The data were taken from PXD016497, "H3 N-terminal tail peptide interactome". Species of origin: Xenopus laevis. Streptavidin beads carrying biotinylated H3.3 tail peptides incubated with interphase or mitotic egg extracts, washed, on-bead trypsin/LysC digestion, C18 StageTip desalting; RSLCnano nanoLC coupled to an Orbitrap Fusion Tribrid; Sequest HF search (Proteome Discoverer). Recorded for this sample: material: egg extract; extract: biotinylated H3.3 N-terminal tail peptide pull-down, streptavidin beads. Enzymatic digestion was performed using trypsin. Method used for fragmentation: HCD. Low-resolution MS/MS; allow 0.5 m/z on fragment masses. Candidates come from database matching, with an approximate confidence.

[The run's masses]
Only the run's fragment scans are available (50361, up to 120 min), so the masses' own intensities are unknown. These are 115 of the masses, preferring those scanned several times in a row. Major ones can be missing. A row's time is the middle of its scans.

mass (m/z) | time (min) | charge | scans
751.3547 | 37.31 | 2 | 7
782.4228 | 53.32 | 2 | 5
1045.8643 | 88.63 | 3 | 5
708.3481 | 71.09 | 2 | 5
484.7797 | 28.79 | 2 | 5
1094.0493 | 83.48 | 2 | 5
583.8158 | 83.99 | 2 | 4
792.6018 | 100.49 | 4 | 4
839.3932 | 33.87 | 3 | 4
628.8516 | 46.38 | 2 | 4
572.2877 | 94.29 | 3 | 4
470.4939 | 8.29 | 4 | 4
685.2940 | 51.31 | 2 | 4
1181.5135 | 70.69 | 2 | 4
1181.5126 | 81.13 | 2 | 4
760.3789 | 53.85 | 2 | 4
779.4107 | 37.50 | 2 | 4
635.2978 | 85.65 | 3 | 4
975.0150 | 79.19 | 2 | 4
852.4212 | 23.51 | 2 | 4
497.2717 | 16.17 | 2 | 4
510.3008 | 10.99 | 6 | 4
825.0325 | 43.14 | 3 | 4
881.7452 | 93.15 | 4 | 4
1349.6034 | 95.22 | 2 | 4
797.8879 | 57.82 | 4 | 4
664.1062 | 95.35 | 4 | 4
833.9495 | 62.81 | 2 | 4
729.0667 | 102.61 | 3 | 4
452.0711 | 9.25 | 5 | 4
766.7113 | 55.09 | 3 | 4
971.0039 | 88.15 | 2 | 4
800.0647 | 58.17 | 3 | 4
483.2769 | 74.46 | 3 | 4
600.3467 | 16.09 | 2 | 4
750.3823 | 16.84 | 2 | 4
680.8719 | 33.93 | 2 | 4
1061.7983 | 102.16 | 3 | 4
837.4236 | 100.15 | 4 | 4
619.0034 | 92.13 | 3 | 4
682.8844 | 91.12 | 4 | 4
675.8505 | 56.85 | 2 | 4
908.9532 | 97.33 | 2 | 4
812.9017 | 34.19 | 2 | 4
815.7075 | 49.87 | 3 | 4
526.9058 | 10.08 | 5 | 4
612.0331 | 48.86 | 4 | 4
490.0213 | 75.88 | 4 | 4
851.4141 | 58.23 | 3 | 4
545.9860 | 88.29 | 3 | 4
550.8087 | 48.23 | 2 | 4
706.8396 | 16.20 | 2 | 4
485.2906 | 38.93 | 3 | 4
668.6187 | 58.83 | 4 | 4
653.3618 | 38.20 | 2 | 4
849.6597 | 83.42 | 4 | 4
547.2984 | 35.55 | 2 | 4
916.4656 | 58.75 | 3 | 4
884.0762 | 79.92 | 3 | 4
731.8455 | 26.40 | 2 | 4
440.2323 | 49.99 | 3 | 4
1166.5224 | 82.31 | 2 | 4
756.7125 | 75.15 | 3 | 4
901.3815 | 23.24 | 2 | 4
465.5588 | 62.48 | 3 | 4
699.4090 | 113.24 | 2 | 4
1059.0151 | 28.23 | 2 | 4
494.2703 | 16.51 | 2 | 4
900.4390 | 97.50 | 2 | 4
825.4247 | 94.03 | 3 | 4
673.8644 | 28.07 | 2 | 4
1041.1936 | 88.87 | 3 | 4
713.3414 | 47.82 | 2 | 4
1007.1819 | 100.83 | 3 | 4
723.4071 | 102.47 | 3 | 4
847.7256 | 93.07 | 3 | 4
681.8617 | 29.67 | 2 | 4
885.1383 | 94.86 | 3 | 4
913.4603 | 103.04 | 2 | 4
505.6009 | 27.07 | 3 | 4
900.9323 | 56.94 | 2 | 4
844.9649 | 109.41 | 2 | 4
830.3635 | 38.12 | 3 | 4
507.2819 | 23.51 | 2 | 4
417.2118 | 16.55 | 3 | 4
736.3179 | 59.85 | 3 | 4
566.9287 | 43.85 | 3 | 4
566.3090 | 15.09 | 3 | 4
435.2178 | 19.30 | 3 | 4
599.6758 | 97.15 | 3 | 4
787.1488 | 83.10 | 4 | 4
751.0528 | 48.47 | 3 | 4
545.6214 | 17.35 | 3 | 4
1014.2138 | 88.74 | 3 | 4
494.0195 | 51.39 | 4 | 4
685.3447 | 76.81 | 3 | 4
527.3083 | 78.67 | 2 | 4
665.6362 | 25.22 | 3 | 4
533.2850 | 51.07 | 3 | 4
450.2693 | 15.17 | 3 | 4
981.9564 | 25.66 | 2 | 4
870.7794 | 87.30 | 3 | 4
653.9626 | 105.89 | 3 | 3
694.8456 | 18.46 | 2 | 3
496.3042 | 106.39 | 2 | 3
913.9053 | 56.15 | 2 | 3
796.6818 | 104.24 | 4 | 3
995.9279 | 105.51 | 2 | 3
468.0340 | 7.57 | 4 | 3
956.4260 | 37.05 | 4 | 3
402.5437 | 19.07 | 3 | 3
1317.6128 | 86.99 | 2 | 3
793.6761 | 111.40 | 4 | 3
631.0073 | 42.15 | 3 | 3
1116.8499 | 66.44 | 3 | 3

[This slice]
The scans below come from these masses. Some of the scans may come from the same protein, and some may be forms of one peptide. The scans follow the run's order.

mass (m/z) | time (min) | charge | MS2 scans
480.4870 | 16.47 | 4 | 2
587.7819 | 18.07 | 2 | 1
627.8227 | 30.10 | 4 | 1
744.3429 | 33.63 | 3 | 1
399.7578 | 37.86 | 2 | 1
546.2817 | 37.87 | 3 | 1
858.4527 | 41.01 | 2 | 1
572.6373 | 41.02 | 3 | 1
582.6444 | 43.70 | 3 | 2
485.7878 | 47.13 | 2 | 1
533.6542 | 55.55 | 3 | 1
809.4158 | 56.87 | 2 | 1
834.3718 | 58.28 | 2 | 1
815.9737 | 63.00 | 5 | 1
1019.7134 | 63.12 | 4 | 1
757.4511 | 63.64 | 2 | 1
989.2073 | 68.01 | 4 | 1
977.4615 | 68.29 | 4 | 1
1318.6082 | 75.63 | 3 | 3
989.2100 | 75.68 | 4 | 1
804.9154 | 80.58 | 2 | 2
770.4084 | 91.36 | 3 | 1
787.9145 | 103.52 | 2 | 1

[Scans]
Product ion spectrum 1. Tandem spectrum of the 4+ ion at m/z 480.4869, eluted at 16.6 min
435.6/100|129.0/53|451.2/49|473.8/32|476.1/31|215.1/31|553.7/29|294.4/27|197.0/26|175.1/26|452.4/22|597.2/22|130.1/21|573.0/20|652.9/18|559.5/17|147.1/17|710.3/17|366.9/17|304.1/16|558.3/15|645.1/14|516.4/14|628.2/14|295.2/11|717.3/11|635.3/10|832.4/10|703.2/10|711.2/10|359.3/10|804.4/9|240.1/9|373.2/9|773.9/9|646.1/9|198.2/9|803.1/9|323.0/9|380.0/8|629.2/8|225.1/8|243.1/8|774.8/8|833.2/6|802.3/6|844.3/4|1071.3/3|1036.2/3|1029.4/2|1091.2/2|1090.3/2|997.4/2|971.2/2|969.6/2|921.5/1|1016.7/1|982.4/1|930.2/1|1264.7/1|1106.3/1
Likeliest peptide: EIEKDIRSDTSGHFER, confident, 99%
Interpreted peaks: [(175.1, "y1"), (215.1, "a2"), (225.1, "b2-H2O"), (243.1, "b2"), (304.1, "y2"), (323.0, "y5^2"), (366.9, "y6^2"), (435.6, "y11^3"), (451.2, "y3"), (473.8, "y12^3"), (476.1, "prec-H2O^4"), (597.2, "b5-H2O or y15^3"), (628.2, "y5-NH3"), (645.1, "y5"), (652.9, "y11^2"), (710.3, "y12^2 or b6-H2O")]

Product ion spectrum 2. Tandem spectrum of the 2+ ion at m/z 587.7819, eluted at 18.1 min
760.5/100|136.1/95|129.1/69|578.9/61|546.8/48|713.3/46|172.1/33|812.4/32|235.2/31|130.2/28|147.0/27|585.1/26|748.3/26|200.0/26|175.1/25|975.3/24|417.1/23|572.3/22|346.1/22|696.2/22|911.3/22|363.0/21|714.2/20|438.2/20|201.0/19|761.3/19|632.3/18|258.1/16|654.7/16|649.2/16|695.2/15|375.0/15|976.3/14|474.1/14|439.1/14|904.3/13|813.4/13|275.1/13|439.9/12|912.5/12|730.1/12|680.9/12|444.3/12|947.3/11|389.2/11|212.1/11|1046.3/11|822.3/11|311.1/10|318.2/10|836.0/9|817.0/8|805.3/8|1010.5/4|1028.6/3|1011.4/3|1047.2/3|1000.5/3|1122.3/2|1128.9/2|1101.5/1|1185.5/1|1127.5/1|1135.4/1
Likeliest peptide: QAYVQM(+15.99)YQK, confident, 99%
Interpreted peaks: [(129.1, "y1-H2O"), (136.1, "imm(Y)"), (147.0, "y1"), (172.1, "a2"), (200.0, "b2"), (258.1, "y2-NH3"), (275.1, "y2"), (346.1, "b3-NH3"), (363.0, "b3"), (438.2, "y3"), (578.9, "prec-H2O^2"), (585.1, "y4"), (695.2, "y5-H2O"), (713.3, "y5"), (714.2, "y5+i"), (812.4, "y6"), (813.4, "y6+i"), (975.3, "y7"), (976.3, "y7+i"), (1000.5, "a8"), (1010.5, "b8-H2O"), (1046.3, "y8"), (1047.2, "y8+i")]

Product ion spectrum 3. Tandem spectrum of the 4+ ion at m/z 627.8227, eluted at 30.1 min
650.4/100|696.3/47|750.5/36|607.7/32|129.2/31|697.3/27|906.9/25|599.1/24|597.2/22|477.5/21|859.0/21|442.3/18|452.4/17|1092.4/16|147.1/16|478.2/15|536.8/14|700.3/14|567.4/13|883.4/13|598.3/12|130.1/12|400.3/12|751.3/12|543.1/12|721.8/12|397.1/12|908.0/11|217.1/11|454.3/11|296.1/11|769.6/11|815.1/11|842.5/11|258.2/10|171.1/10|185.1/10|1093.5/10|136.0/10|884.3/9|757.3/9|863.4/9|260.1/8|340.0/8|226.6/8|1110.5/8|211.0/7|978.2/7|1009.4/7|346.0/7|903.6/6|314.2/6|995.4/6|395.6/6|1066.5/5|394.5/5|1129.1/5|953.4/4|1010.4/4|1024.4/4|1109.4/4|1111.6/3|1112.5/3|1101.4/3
Likeliest peptide: IRPETVPSETVSEEAPAAESPRR, confident, 99%
Interpreted peaks: [(258.2, "y4^2"), (397.1, "b7^2"), (442.3, "y8^2"), (478.2, "b4-H2O or y9^2"), (597.2, "b5"), (650.4, "y12^2"), (696.3, "b6"), (697.3, "b6+i"), (700.3, "y13^2"), (750.5, "y14^2"), (815.1, "y15^2"), (863.4, "b8-NH3"), (883.4, "y8"), (884.3, "y8+i"), (906.9, "y17^2"), (1009.4, "b9"), (1010.4, "b9+i"), (1066.5, "y10-NH3"), (1092.4, "b10-H2O"), (1110.5, "b10"), (1111.6, "b10+i")]

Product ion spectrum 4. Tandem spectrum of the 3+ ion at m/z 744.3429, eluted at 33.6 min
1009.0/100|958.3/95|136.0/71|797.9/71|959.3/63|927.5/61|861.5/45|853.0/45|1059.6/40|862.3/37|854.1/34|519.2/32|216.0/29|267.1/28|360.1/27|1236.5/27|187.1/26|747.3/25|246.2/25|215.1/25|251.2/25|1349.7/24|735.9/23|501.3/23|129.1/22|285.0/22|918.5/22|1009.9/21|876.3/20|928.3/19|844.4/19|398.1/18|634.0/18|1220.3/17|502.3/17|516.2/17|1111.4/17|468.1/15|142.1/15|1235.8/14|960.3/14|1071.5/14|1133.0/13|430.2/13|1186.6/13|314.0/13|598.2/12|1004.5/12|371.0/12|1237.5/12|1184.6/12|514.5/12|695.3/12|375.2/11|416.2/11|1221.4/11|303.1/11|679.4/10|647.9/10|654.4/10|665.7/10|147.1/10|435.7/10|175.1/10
Likeliest peptide: LTYMQSGTESEKELDSGEAR, confident, 99%
Interpreted peaks: [(136.0, "imm(Y)"), (175.1, "y1"), (187.1, "a2"), (215.1, "b2"), (246.2, "y2"), (360.1, "b3-H2O"), (375.2, "y3"), (519.2, "y5"), (747.3, "y7"), (797.9, "y15^2"), (853.0, "y16-H2O^2"), (861.5, "y16^2"), (876.3, "y8"), (918.5, "y17-H2O^2"), (927.5, "y17^2"), (1004.5, "y9"), (1009.0, "y18^2"), (1059.6, "y19^2")]

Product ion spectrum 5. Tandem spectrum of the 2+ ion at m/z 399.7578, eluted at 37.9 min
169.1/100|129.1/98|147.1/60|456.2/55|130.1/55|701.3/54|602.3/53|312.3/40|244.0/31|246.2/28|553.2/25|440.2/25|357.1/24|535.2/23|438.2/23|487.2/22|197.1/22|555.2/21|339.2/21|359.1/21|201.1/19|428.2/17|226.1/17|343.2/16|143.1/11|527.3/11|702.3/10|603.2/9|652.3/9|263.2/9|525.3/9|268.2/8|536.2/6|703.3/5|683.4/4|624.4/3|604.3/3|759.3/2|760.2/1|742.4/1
Likeliest peptide: not identified

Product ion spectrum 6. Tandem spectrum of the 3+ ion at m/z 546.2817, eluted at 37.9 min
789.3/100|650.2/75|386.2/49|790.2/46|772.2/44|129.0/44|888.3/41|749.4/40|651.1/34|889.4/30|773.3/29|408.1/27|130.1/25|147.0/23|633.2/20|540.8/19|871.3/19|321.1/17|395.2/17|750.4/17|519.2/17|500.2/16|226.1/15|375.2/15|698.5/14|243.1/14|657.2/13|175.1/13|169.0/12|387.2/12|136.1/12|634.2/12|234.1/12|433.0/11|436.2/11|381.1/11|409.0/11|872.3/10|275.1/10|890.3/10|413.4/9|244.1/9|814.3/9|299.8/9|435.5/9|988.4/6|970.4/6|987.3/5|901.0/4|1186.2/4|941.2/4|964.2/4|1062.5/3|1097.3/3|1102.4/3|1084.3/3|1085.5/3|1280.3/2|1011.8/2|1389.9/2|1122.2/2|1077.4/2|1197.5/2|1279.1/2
Likeliest peptide: QLRFEDVVNQSSSK, confident, 99%
Interpreted peaks: [(129.0, "y1-H2O"), (147.0, "y1"), (234.1, "y2"), (321.1, "y3"), (375.2, "y7^2"), (381.1, "b3-NH3"), (395.2, "b6^2"), (408.1, "y4"), (436.2, "b7-NH3^2 or b7-H2O^2"), (519.2, "y5-NH3"), (633.2, "y6-NH3"), (650.2, "y6"), (651.1, "y6+i"), (657.2, "b5-NH3"), (698.5, "y12^2"), (749.4, "y7"), (750.4, "y7+i"), (772.2, "b6-NH3"), (789.3, "b6"), (790.2, "b6+i"), (871.3, "b7-NH3"), (872.3, "b7-NH3+i"), (888.3, "b7"), (889.4, "b7+i"), (970.4, "b8-NH3"), (987.3, "b8")]

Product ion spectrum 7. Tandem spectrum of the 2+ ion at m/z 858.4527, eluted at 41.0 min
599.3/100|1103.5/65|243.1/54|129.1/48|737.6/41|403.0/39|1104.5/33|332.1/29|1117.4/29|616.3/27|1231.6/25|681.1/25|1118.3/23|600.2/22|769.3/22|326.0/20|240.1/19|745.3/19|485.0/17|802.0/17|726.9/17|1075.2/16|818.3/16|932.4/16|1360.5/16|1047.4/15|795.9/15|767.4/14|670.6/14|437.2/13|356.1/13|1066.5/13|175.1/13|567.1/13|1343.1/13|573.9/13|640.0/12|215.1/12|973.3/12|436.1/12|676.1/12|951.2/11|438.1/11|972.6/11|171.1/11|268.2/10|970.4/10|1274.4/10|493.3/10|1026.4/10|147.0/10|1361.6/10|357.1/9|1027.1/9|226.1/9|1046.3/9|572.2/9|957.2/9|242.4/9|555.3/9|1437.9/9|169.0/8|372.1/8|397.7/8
Likeliest peptide: IELEKGNDAFPVAGQK, confident, 99%
Interpreted peaks: [(129.1, "y1-H2O"), (147.0, "y1"), (215.1, "a2"), (243.1, "b2"), (332.1, "y3"), (356.1, "b3"), (403.0, "y4"), (485.0, "b4"), (599.3, "y6"), (600.2, "y6+i"), (616.3, "y12^2"), (681.1, "y13^2"), (737.6, "y14^2"), (767.4, "b7-NH3"), (802.0, "y15^2"), (932.4, "y9"), (970.4, "b9"), (1046.3, "y10"), (1103.5, "y11"), (1104.5, "y11+i"), (1117.4, "b10"), (1118.3, "b10+i"), (1231.6, "y12"), (1360.5, "y13"), (1361.6, "y13+i")]

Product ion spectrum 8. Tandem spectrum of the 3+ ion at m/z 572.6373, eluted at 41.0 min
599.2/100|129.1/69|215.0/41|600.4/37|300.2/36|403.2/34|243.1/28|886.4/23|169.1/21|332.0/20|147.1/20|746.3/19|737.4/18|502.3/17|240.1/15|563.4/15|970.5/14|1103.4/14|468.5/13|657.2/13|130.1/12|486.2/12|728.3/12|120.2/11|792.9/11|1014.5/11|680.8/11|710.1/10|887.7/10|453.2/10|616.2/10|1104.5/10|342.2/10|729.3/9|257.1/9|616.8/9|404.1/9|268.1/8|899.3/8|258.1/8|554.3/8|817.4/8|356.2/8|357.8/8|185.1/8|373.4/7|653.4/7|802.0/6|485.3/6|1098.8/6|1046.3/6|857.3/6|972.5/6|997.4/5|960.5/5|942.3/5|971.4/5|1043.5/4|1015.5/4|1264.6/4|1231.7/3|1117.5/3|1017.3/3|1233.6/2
The same neutral mass as scan 7, at another charge and at about the same time. Recurring here: that scan's y6, y10, y11, y12, y12^2, y13^2, y14^2 and y15^2.
Likeliest peptide: IELEKGNDAFPVAGQK, confident, 99%
Interpreted peaks: [(120.2, "imm(F)"), (129.1, "y1-H2O"), (147.1, "y1"), (215.0, "a2"), (243.1, "b2"), (257.1, "y2-H2O"), (300.2, "y6^2"), (332.0, "y3"), (356.2, "b3"), (403.2, "y4"), (404.1, "y4+i"), (486.2, "b9^2 or y14-H2O^3"), (502.3, "y5"), (599.2, "y6"), (600.4, "y6+i"), (616.2, "y12^2"), (653.4, "b6-NH3"), (657.2, "b12^2"), (680.8, "y13^2"), (728.3, "y7-H2O or y14-H2O^2"), (737.4, "y14^2"), (746.3, "y7"), (792.9, "y15-H2O^2"), (802.0, "y15^2"), (817.4, "y8"), (899.3, "b8"), (970.5, "b9"), (971.4, "b9+i"), (1046.3, "y10"), (1103.4, "y11"), (1104.5, "y11+i"), (1117.5, "b10"), (1231.7, "y12")]

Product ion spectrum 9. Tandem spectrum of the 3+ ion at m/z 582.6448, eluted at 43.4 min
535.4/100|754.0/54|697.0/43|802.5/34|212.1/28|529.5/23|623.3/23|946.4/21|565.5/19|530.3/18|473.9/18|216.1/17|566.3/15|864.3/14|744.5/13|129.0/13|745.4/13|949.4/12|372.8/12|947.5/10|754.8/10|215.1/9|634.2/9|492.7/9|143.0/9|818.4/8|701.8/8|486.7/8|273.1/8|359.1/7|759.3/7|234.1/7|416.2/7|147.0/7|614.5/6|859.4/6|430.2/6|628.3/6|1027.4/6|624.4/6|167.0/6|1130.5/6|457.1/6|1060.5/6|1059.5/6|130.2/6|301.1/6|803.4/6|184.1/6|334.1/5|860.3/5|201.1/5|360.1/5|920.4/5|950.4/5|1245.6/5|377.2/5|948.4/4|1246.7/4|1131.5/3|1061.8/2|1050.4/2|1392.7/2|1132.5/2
Likeliest peptide: AAPNFDALSDAEKLRK, confident, 99%
Interpreted peaks: [(129.0, "y1-H2O"), (143.0, "b2"), (147.0, "y1"), (212.1, "a3"), (372.8, "y6^2"), (416.2, "y3"), (430.2, "y7^2"), (473.9, "y8^2"), (492.7, "b10-H2O^2"), (535.4, "y14^3"), (565.5, "y10^2"), (614.5, "y11-H2O^2"), (623.3, "y11^2"), (697.0, "y12^2"), (744.5, "y6"), (754.0, "y13^2"), (802.5, "y14^2"), (859.4, "y7"), (946.4, "y8"), (947.5, "y8+i"), (1059.5, "y9"), (1130.5, "y10"), (1131.5, "y10+i"), (1245.6, "y11"), (1246.7, "y11+i"), (1392.7, "y12")]

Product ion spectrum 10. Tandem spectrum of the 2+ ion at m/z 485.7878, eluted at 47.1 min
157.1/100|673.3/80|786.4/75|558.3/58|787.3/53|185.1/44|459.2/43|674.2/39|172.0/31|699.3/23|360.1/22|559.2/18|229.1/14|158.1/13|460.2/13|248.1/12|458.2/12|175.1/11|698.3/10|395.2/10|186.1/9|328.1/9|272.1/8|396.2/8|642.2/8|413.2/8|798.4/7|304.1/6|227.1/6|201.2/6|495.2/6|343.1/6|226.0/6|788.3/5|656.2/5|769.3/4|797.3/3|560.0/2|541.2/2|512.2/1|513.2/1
Likeliest peptide: AIIDVVANR, confident, 99%
Interpreted peaks: [(157.1, "a2"), (175.1, "y1"), (185.1, "b2"), (272.1, "y2-NH3"), (328.1, "y6-H2O^2"), (343.1, "y3-NH3"), (360.1, "y3"), (395.2, "b4-H2O"), (413.2, "b4"), (459.2, "y4"), (460.2, "y4+i"), (495.2, "b5-NH3"), (512.2, "b5"), (541.2, "y5-NH3"), (558.3, "y5"), (559.2, "y5+i"), (656.2, "y6-NH3"), (673.3, "y6"), (674.2, "y6+i"), (769.3, "y7-NH3"), (786.4, "y7")]

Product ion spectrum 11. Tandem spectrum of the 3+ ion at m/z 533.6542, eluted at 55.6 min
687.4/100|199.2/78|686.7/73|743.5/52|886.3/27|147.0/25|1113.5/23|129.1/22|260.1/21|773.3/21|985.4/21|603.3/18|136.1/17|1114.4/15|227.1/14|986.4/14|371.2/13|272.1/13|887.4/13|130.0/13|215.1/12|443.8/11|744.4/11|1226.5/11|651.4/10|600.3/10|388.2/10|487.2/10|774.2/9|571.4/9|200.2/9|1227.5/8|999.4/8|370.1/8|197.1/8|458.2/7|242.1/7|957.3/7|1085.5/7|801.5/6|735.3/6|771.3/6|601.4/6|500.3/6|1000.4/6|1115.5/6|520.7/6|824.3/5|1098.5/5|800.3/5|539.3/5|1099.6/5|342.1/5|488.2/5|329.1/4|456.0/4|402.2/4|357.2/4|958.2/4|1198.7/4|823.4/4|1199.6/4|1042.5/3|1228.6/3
Likeliest peptide: IIATRSEIDLVQIK, fairly confident, 95%
Interpreted peaks: [(129.1, "y1-H2O"), (147.0, "y1"), (199.2, "a2"), (227.1, "b2"), (242.1, "y2-H2O"), (260.1, "y2"), (370.1, "y3-H2O"), (371.2, "y3-NH3 or a4"), (388.2, "y3"), (487.2, "y4"), (500.3, "b9^2"), (600.3, "y5"), (651.4, "y11^2"), (687.4, "y12^2"), (743.5, "y13^2"), (771.3, "b7"), (957.3, "y8"), (958.2, "y8+i"), (999.4, "b9"), (1000.4, "b9+i")]

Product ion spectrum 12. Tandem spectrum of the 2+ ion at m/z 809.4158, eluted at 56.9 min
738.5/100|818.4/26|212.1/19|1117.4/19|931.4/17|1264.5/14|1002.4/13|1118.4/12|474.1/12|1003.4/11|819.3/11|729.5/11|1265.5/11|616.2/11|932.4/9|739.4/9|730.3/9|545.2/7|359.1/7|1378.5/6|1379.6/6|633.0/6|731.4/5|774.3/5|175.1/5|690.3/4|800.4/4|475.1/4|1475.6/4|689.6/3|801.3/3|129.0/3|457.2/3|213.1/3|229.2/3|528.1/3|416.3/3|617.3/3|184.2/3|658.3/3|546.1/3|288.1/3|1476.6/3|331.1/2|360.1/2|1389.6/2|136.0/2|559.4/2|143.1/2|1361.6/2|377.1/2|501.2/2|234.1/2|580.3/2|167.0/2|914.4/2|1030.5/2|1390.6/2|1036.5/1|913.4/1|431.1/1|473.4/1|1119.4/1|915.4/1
Compared with scan 9, the neutral mass is about 128.10 Da lighter. Recurring here: scan 9's b2. Shifted by that mass: scan 9's y3 to 288.1 (y2 here), y8 to 818.4 (y7 here), y9 to 931.4 (y8 here), y10 to 1002.4 (y9 here), y11 to 1117.4 (y10 here).
Likeliest peptide: AAPNFDALSDAEKLR, confident, 99%
Interpreted peaks: [(143.1, "b2"), (175.1, "y1"), (212.1, "a3"), (288.1, "y2"), (416.3, "y3"), (457.2, "y8-H2O^2"), (528.1, "y4-NH3"), (545.2, "y4"), (546.1, "y4+i"), (559.4, "y10^2"), (616.2, "y5 or b6"), (689.6, "y12^2"), (729.5, "y13-H2O^2"), (738.5, "y13^2"), (818.4, "y7"), (819.3, "y7+i"), (913.4, "y8-H2O"), (914.4, "y8-NH3"), (931.4, "y8"), (932.4, "y8+i"), (1002.4, "y9"), (1117.4, "y10"), (1118.4, "y10+i"), (1264.5, "y11"), (1265.5, "y11+i"), (1378.5, "y12"), (1379.6, "y12+i"), (1475.6, "y13"), (1476.6, "y13+i")]

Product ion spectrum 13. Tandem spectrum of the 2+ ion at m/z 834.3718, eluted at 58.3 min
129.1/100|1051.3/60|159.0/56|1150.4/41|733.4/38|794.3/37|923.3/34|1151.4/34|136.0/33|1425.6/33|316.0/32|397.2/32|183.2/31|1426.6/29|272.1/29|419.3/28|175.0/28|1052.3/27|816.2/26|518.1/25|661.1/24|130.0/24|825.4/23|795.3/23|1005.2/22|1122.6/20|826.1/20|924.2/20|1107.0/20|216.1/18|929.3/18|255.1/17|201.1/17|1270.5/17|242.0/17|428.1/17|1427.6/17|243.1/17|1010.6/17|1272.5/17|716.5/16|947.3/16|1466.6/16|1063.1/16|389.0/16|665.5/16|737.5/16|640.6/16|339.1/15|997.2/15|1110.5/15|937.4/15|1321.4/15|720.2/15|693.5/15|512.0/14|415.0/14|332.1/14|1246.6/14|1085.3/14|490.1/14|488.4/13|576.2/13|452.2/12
Likeliest peptide: SDWEVKEEMDFPR, confident, 99%
Interpreted peaks: [(159.0, "imm(W)"), (175.0, "y1 or a2"), (255.1, "y2-NH3"), (272.1, "y2"), (389.0, "b3"), (419.3, "y3"), (490.1, "a4"), (518.1, "b4"), (733.4, "y11^2"), (794.3, "y6"), (795.3, "y6+i"), (825.4, "prec-H2O^2"), (923.3, "y7"), (924.2, "y7+i"), (1051.3, "y8"), (1052.3, "y8+i"), (1150.4, "y9"), (1151.4, "y9+i")]

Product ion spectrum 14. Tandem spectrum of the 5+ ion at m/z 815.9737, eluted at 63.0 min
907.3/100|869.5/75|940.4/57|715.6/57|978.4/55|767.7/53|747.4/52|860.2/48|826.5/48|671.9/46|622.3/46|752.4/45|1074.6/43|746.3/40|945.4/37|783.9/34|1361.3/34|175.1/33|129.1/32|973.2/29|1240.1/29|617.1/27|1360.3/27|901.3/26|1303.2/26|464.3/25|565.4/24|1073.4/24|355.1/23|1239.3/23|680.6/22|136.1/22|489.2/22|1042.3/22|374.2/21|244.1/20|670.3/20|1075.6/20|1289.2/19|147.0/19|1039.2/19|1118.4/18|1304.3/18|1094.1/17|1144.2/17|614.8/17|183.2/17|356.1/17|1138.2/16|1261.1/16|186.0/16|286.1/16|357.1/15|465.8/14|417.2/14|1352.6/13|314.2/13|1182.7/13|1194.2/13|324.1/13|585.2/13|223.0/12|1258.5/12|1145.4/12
Likeliest peptide: SDTSGHFERLLVSMCQGNRDENQNVNAQQAEQDAQR, fairly confident, 90%
Interpreted peaks: [(175.1, "y1"), (286.1, "y2-NH3 or b3-H2O"), (374.2, "y3"), (489.2, "y4"), (585.2, "b6"), (617.1, "y5"), (622.3, "b11^2"), (671.9, "b12^2"), (715.6, "b13^2"), (746.3, "y6"), (826.5, "b22^3"), (907.3, "b24^3"), (940.4, "b25^3"), (945.4, "y8"), (978.4, "b26^3"), (1073.4, "y9"), (1239.3, "b22^2"), (1258.5, "y11 or y22^2"), (1303.2, "b23^2"), (1360.3, "b24^2")]

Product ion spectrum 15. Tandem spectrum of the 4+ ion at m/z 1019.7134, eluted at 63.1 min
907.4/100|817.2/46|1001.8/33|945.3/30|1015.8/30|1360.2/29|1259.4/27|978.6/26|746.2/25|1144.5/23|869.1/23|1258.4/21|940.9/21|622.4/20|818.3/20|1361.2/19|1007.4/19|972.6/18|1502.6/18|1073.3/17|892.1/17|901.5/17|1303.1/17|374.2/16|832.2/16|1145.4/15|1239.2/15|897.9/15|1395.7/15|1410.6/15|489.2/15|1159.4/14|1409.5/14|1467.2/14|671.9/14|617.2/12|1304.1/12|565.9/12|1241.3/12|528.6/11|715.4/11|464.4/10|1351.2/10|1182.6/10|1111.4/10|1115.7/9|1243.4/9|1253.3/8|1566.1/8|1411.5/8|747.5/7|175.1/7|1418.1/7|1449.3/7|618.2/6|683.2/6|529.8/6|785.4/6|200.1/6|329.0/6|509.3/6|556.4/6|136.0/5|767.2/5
Same neutral mass as scan 14, at another charge and at about the same time. The peaks in common include scan 14's b24^3, y1, y3, y4, y5, y6, y8 and y9.
Likeliest peptide: SDTSGHFERLLVSMCQGNRDENQNVNAQQAEQDAQR, confident, 99%
Interpreted peaks: [(175.1, "y1"), (374.2, "y3"), (489.2, "y4"), (509.3, "b9^2"), (565.9, "b10^2"), (617.2, "y5"), (618.2, "y5+i"), (622.4, "b11^2"), (671.9, "b12^2"), (715.4, "b13^2"), (746.2, "y6"), (817.2, "y7"), (818.3, "y7+i"), (832.2, "b15^2"), (869.1, "b23^3"), (907.4, "b24^3"), (945.3, "y8"), (1001.8, "b27^3"), (1073.3, "y9"), (1115.7, "y29^3"), (1144.5, "y10"), (1145.4, "y10+i"), (1239.2, "b22^2"), (1241.3, "y11-NH3"), (1243.4, "b11"), (1303.1, "b23^2"), (1360.2, "b24^2"), (1409.5, "b25^2"), (1502.6, "b27^2"), (1566.1, "b28^2")]

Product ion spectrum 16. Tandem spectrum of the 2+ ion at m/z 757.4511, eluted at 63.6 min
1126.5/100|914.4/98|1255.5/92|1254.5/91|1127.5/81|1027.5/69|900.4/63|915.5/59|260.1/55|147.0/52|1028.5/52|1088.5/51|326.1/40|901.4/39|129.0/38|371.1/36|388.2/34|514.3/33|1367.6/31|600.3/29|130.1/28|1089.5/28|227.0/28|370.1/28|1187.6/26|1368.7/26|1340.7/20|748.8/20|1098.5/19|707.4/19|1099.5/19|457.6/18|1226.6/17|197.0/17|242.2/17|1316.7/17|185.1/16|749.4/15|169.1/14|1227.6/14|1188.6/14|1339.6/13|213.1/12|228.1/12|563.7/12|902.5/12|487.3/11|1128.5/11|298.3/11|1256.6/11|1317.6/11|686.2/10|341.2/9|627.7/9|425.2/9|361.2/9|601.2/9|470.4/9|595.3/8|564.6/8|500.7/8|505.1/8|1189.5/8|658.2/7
Likeliest peptide: IVTRSEIDLVQIK, confident, 99%
Interpreted peaks: [(129.0, "y1-H2O"), (147.0, "y1"), (185.1, "a2"), (213.1, "b2"), (242.2, "y2-H2O"), (260.1, "y2"), (370.1, "y3-H2O"), (371.1, "y3-NH3"), (388.2, "y3"), (457.6, "b8^2"), (470.4, "b4 or y8-H2O^2"), (487.3, "y4"), (505.1, "b9-H2O^2"), (514.3, "b9^2"), (563.7, "b10^2"), (600.3, "y5"), (601.2, "y5+i"), (658.2, "a6"), (686.2, "b6"), (914.4, "b8"), (915.5, "b8+i"), (1027.5, "b9"), (1028.5, "b9+i"), (1098.5, "a10"), (1126.5, "b10"), (1127.5, "b10+i"), (1226.6, "a11"), (1254.5, "b11"), (1367.6, "b12"), (1368.7, "b12+i")]

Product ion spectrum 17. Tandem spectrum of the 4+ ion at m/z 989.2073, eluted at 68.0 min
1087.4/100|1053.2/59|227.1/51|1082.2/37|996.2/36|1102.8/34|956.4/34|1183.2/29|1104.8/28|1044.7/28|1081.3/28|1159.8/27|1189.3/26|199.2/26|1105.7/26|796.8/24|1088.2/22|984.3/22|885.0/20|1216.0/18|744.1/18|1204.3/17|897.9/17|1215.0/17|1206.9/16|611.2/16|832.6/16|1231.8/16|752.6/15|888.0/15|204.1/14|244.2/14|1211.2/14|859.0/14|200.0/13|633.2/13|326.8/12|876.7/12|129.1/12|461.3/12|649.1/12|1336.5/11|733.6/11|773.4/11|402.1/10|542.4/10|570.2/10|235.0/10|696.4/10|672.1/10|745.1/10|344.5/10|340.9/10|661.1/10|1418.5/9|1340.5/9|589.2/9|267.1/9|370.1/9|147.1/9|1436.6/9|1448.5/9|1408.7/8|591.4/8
Likeliest peptide: LLVSMC(+47.98)QGNRDENQNVNAQQAEQDAQRLYQAGEGK, leaning, 80%
Interpreted peaks: [(129.1, "y1-H2O"), (147.1, "y1"), (199.2, "a2"), (204.1, "y2"), (227.1, "b2"), (461.3, "y5"), (589.2, "y6"), (752.6, "y7"), (832.6, "y15^2"), (996.2, "y18^2"), (1053.2, "y19^2"), (1082.2, "b19^2"), (1087.4, "y29^3"), (1102.8, "y20^2"), (1159.8, "y21^2")]

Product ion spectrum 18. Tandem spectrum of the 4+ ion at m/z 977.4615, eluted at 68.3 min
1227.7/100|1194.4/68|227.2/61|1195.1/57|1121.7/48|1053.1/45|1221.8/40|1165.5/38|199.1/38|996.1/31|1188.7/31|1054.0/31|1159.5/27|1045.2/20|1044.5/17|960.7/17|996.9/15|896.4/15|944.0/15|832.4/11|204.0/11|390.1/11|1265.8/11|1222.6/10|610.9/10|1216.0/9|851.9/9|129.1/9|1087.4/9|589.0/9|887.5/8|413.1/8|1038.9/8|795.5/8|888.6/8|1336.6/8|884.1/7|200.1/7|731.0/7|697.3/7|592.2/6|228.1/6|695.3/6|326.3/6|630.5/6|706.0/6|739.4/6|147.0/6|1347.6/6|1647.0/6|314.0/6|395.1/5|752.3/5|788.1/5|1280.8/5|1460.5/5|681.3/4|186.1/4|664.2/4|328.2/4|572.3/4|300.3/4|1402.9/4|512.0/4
Likeliest peptide: LLVSMCQGNRDENQNVNAQQAEQDAQRLYQAGEGK with an M+1 precursor, leaning, 75% / LLVSMCQ(+0.98)GNRDENQNVNAQQAEQDAQRLYQAGEGK, doubtful, 5%
Interpreted peaks, taking the likeliest candidate: [(129.1, "y1-H2O"), (147.0, "y1"), (186.1, "y2-H2O"), (199.1, "a2"), (204.0, "y2"), (227.2, "b2"), (326.3, "b3"), (390.1, "y4"), (395.1, "b4-H2O"), (413.1, "b4"), (572.3, "y6-NH3"), (589.0, "y6"), (610.9, "y11^2"), (731.0, "b13^2"), (752.3, "y7"), (832.4, "b8"), (851.9, "b15^2"), (896.4, "y16^2"), (960.7, "y17^2"), (996.1, "y18^2"), (1053.1, "y19^2"), (1087.4, "y29^3"), (1121.7, "y30^3"), (1159.5, "y21^2"), (1165.5, "y31^3"), (1194.4, "y32^3"), (1221.8, "b22^2"), (1227.7, "y33^3"), (1280.8, "y23^2"), (1402.9, "y25^2"), (1460.5, "b13")]

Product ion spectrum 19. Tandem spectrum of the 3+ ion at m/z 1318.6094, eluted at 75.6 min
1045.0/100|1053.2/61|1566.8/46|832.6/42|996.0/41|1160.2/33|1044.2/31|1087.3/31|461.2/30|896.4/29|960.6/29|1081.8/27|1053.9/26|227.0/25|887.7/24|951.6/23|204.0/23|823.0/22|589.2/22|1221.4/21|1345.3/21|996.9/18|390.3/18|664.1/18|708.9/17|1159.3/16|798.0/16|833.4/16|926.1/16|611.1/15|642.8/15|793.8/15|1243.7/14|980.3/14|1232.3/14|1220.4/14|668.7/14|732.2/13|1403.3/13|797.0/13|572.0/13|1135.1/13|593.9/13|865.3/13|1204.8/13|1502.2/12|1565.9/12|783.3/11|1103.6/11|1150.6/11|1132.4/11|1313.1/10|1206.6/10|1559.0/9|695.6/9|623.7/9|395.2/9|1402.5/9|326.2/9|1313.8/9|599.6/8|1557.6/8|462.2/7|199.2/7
Likeliest peptide: LLVSM(+15.99)C(+31.99)QGNRDENQNVNAQQAEQDAQRLYQAGEGK, fairly confident, 90%
Interpreted peaks: [(199.2, "a2"), (204.0, "y2"), (227.0, "b2"), (326.2, "b3"), (390.3, "y4"), (395.2, "b4-H2O"), (461.2, "y5"), (462.2, "y5+i"), (589.2, "y6"), (797.0, "y14^2"), (832.6, "y15^2"), (865.3, "y8"), (896.4, "y16^2"), (960.6, "y17^2"), (996.0, "y18^2"), (1044.2, "y19-H2O^2 or y28^3"), (1053.2, "y19^2"), (1081.8, "b19^2"), (1087.3, "y29^3"), (1150.6, "b10 or y21-H2O^2"), (1220.4, "y11"), (1345.3, "y24^2"), (1402.5, "y25^2"), (1403.3, "b25^2")]

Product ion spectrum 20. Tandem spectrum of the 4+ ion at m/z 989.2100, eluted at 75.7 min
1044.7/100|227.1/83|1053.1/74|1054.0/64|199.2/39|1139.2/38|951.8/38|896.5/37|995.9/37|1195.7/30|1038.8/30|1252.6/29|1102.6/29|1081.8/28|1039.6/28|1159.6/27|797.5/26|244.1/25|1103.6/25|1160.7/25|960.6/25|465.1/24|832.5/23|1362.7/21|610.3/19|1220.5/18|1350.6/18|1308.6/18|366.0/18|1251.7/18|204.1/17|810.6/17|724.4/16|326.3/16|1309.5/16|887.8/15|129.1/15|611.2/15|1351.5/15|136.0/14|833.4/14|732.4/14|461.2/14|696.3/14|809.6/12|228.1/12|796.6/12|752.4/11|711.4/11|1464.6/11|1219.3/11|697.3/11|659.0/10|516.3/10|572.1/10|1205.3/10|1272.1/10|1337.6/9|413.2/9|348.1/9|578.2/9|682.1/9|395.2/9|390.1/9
Likeliest peptide: LLISMCQGNRDESQNVNMQ(+0.98)QAEQDAQRLYQAGEGK, doubtful, 25% / LLISMCQGN(+0.98)RDESQNVNMQQAEQDAQRLYQAGEGK, doubtful, 10% / LLISMCQGNRDESQN(+0.98)VNMQQAEQDAQRLYQAGEGK, doubtful, 10% / LLISMCQGNRDESQNVN(+0.98)MQQAEQDAQRLYQAGEGK, doubtful, 10%
Too few site-determining ions to place the modification firmly.
Interpreted peaks, taking the likeliest candidate: [(129.1, "y1-H2O"), (136.0, "imm(Y)"), (199.2, "a2"), (204.1, "y2"), (227.1, "b2"), (390.1, "y4"), (461.2, "y5"), (724.4, "b13^2"), (732.4, "y13^2"), (752.4, "y7"), (832.5, "y15^2"), (896.5, "y16^2"), (951.8, "b17^2"), (960.6, "b9"), (1220.5, "y11")]

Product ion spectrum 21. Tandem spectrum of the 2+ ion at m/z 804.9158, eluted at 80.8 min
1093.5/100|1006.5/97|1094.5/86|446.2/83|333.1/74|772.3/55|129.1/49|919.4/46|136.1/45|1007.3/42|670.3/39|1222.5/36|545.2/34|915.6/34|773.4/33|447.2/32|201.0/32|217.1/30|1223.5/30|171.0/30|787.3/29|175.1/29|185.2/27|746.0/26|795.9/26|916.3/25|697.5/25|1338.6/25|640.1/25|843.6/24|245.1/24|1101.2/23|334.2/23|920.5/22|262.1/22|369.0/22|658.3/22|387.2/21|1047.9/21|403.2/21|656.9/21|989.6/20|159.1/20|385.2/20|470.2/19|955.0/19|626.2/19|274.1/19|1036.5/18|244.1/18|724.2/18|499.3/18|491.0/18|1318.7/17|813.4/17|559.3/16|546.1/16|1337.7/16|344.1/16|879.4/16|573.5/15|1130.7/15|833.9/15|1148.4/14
Likeliest peptide: LGTDESSFNLVLASR, confident, 99%
Interpreted peaks: [(171.0, "b2"), (175.1, "y1"), (244.1, "a3 or y2-H2O"), (245.1, "y2-NH3"), (262.1, "y2"), (333.1, "y3"), (369.0, "b4-H2O"), (387.2, "b4"), (446.2, "y4"), (447.2, "y4+i"), (545.2, "y5"), (546.1, "y5+i"), (658.3, "y6"), (772.3, "y7"), (773.4, "y7+i"), (795.9, "prec-H2O^2"), (919.4, "y8"), (920.5, "y8+i"), (1006.5, "y9"), (1007.3, "y9+i"), (1093.5, "y10"), (1094.5, "y10+i"), (1222.5, "y11"), (1223.5, "y11+i"), (1337.7, "y12")]

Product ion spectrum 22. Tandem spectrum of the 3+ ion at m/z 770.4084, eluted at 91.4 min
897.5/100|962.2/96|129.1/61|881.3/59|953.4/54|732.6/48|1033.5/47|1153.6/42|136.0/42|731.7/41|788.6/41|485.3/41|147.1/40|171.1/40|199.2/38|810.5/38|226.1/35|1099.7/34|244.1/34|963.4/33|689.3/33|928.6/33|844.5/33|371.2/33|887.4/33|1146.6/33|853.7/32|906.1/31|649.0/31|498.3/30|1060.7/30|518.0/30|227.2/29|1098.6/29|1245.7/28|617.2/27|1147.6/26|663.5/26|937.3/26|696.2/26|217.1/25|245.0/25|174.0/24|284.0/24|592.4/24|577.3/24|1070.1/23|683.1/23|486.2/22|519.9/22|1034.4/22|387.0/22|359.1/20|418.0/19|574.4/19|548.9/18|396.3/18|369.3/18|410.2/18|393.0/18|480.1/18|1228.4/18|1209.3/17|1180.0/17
Relative to scan 21, this peptide measures about 700.39 Da heavier. Shared peaks include that scan's b2 and b4. Moved by the same mass: that scan's y3 to 1033.5 (y9 here), y4 to 1146.6 (y10 here), y5 to 1245.7 (y11 here).
Likeliest peptide: LGTDESSFNLVLASRSFPQLK, confident, 99%
Interpreted peaks: [(129.1, "y1-H2O"), (147.1, "y1"), (171.1, "b2"), (244.1, "a3"), (387.0, "b4"), (485.3, "y4"), (810.5, "y14^2"), (853.7, "y15^2"), (897.5, "y16^2"), (962.2, "y17^2"), (1033.5, "y9"), (1034.4, "y9+i"), (1070.1, "y19^2"), (1098.6, "y20^2"), (1146.6, "y10"), (1147.6, "y10+i"), (1245.7, "y11")]

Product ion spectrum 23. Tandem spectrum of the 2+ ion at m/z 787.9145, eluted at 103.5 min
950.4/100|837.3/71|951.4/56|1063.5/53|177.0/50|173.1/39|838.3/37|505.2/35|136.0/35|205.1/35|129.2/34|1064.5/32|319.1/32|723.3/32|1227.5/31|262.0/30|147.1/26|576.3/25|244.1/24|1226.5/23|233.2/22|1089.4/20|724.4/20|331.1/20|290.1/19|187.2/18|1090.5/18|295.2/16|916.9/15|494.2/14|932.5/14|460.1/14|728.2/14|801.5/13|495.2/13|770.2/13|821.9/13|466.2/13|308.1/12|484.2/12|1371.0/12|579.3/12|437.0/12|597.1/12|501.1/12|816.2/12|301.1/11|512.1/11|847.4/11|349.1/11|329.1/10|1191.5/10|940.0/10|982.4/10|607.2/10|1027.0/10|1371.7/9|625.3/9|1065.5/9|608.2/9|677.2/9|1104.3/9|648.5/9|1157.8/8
Likeliest peptide: GFGSYLLNFASVATK, confident, 99%
Interpreted peaks: [(136.0, "imm(Y)"), (147.1, "y1"), (177.0, "a2"), (205.1, "b2"), (262.0, "b3"), (301.1, "y3-H2O"), (319.1, "y3"), (331.1, "b4-H2O"), (349.1, "b4"), (484.2, "a5"), (494.2, "b5-H2O"), (505.2, "y5"), (512.1, "b5"), (576.3, "y6"), (597.1, "a6"), (607.2, "b6-H2O"), (625.3, "b6"), (723.3, "y7"), (837.3, "y8"), (838.3, "y8+i"), (950.4, "y9"), (951.4, "y9+i"), (982.4, "b9-NH3"), (1063.5, "y10"), (1064.5, "y10+i"), (1226.5, "y11")]

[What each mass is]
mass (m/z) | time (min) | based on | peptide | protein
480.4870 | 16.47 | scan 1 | EIEKDIRSDTSGHFER | anxa7.L
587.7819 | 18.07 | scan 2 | QAYVQM(+15.99)YQK | anxa7.L
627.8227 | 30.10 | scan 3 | IRPETVPSETVSEEAPAAESPRR | incenp-a
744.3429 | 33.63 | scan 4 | LTYMQSGTESEKELDSGEAR | vps13c.L
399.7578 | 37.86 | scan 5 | no label | -
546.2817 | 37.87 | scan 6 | QLRFEDVVNQSSSK | Nucleolysin TIAR (A0A974CE65)
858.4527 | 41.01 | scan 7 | IELEKGNDAFPVAGQK | rad23b.S
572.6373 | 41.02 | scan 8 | IELEKGNDAFPVAGQK | rad23b.S
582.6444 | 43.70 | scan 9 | AAPNFDALSDAEKLRK | anxa7.L
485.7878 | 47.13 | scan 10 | AIIDVVANR | a variant or close relative of anxa7.L
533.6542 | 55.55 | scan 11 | IIATRSEIDLVQIK | a variant or close relative of anxa7.L
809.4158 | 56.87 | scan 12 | AAPNFDALSDAEKLR | anxa7.L
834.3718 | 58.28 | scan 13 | SDWEVKEEMDFPR | eif3d
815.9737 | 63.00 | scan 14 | SDTSGHFERLLVSMCQGNRDENQNVNAQQAEQDAQR | anxa7.L
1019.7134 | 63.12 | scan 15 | SDTSGHFERLLVSMCQGNRDENQNVNAQQAEQDAQR | anxa7.L
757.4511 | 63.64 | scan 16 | IVTRSEIDLVQIK | anxa7.L
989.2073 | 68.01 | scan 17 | LLVSMC(+47.98)QGNRDENQNVNAQQAEQDAQRLYQAGEGK (uncertain) | anxa7.L, if the peptide is right
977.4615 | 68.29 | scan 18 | LLVSMCQGNRDENQNVNAQQAEQDAQRLYQAGEGK with an M+1 precursor (modification uncertain) | anxa7.L
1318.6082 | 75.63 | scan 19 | LLVSM(+15.99)C(+31.99)QGNRDENQNVNAQQAEQDAQRLYQAGEGK | anxa7.L
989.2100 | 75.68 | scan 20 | LLISMCQGNRDESQNVNMQ(+0.98)QAEQDAQRLYQAGEGK (only a guess) | a variant or close relative of anxa7.L, if the peptide is right
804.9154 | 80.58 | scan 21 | LGTDESSFNLVLASR | anxa7.L
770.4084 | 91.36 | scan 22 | LGTDESSFNLVLASRSFPQLK | anxa7.L
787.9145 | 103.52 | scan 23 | GFGSYLLNFASVATK | syap1.L

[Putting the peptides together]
- Scans 1, 2, 9, 10, 11, 12, 14, 15, 16, 18, 19, 21 and 22: 11 peptides of Annexin (anxa7.L, Q6DCF9) or of its close relatives. Scans 17 and 20 may belong here too.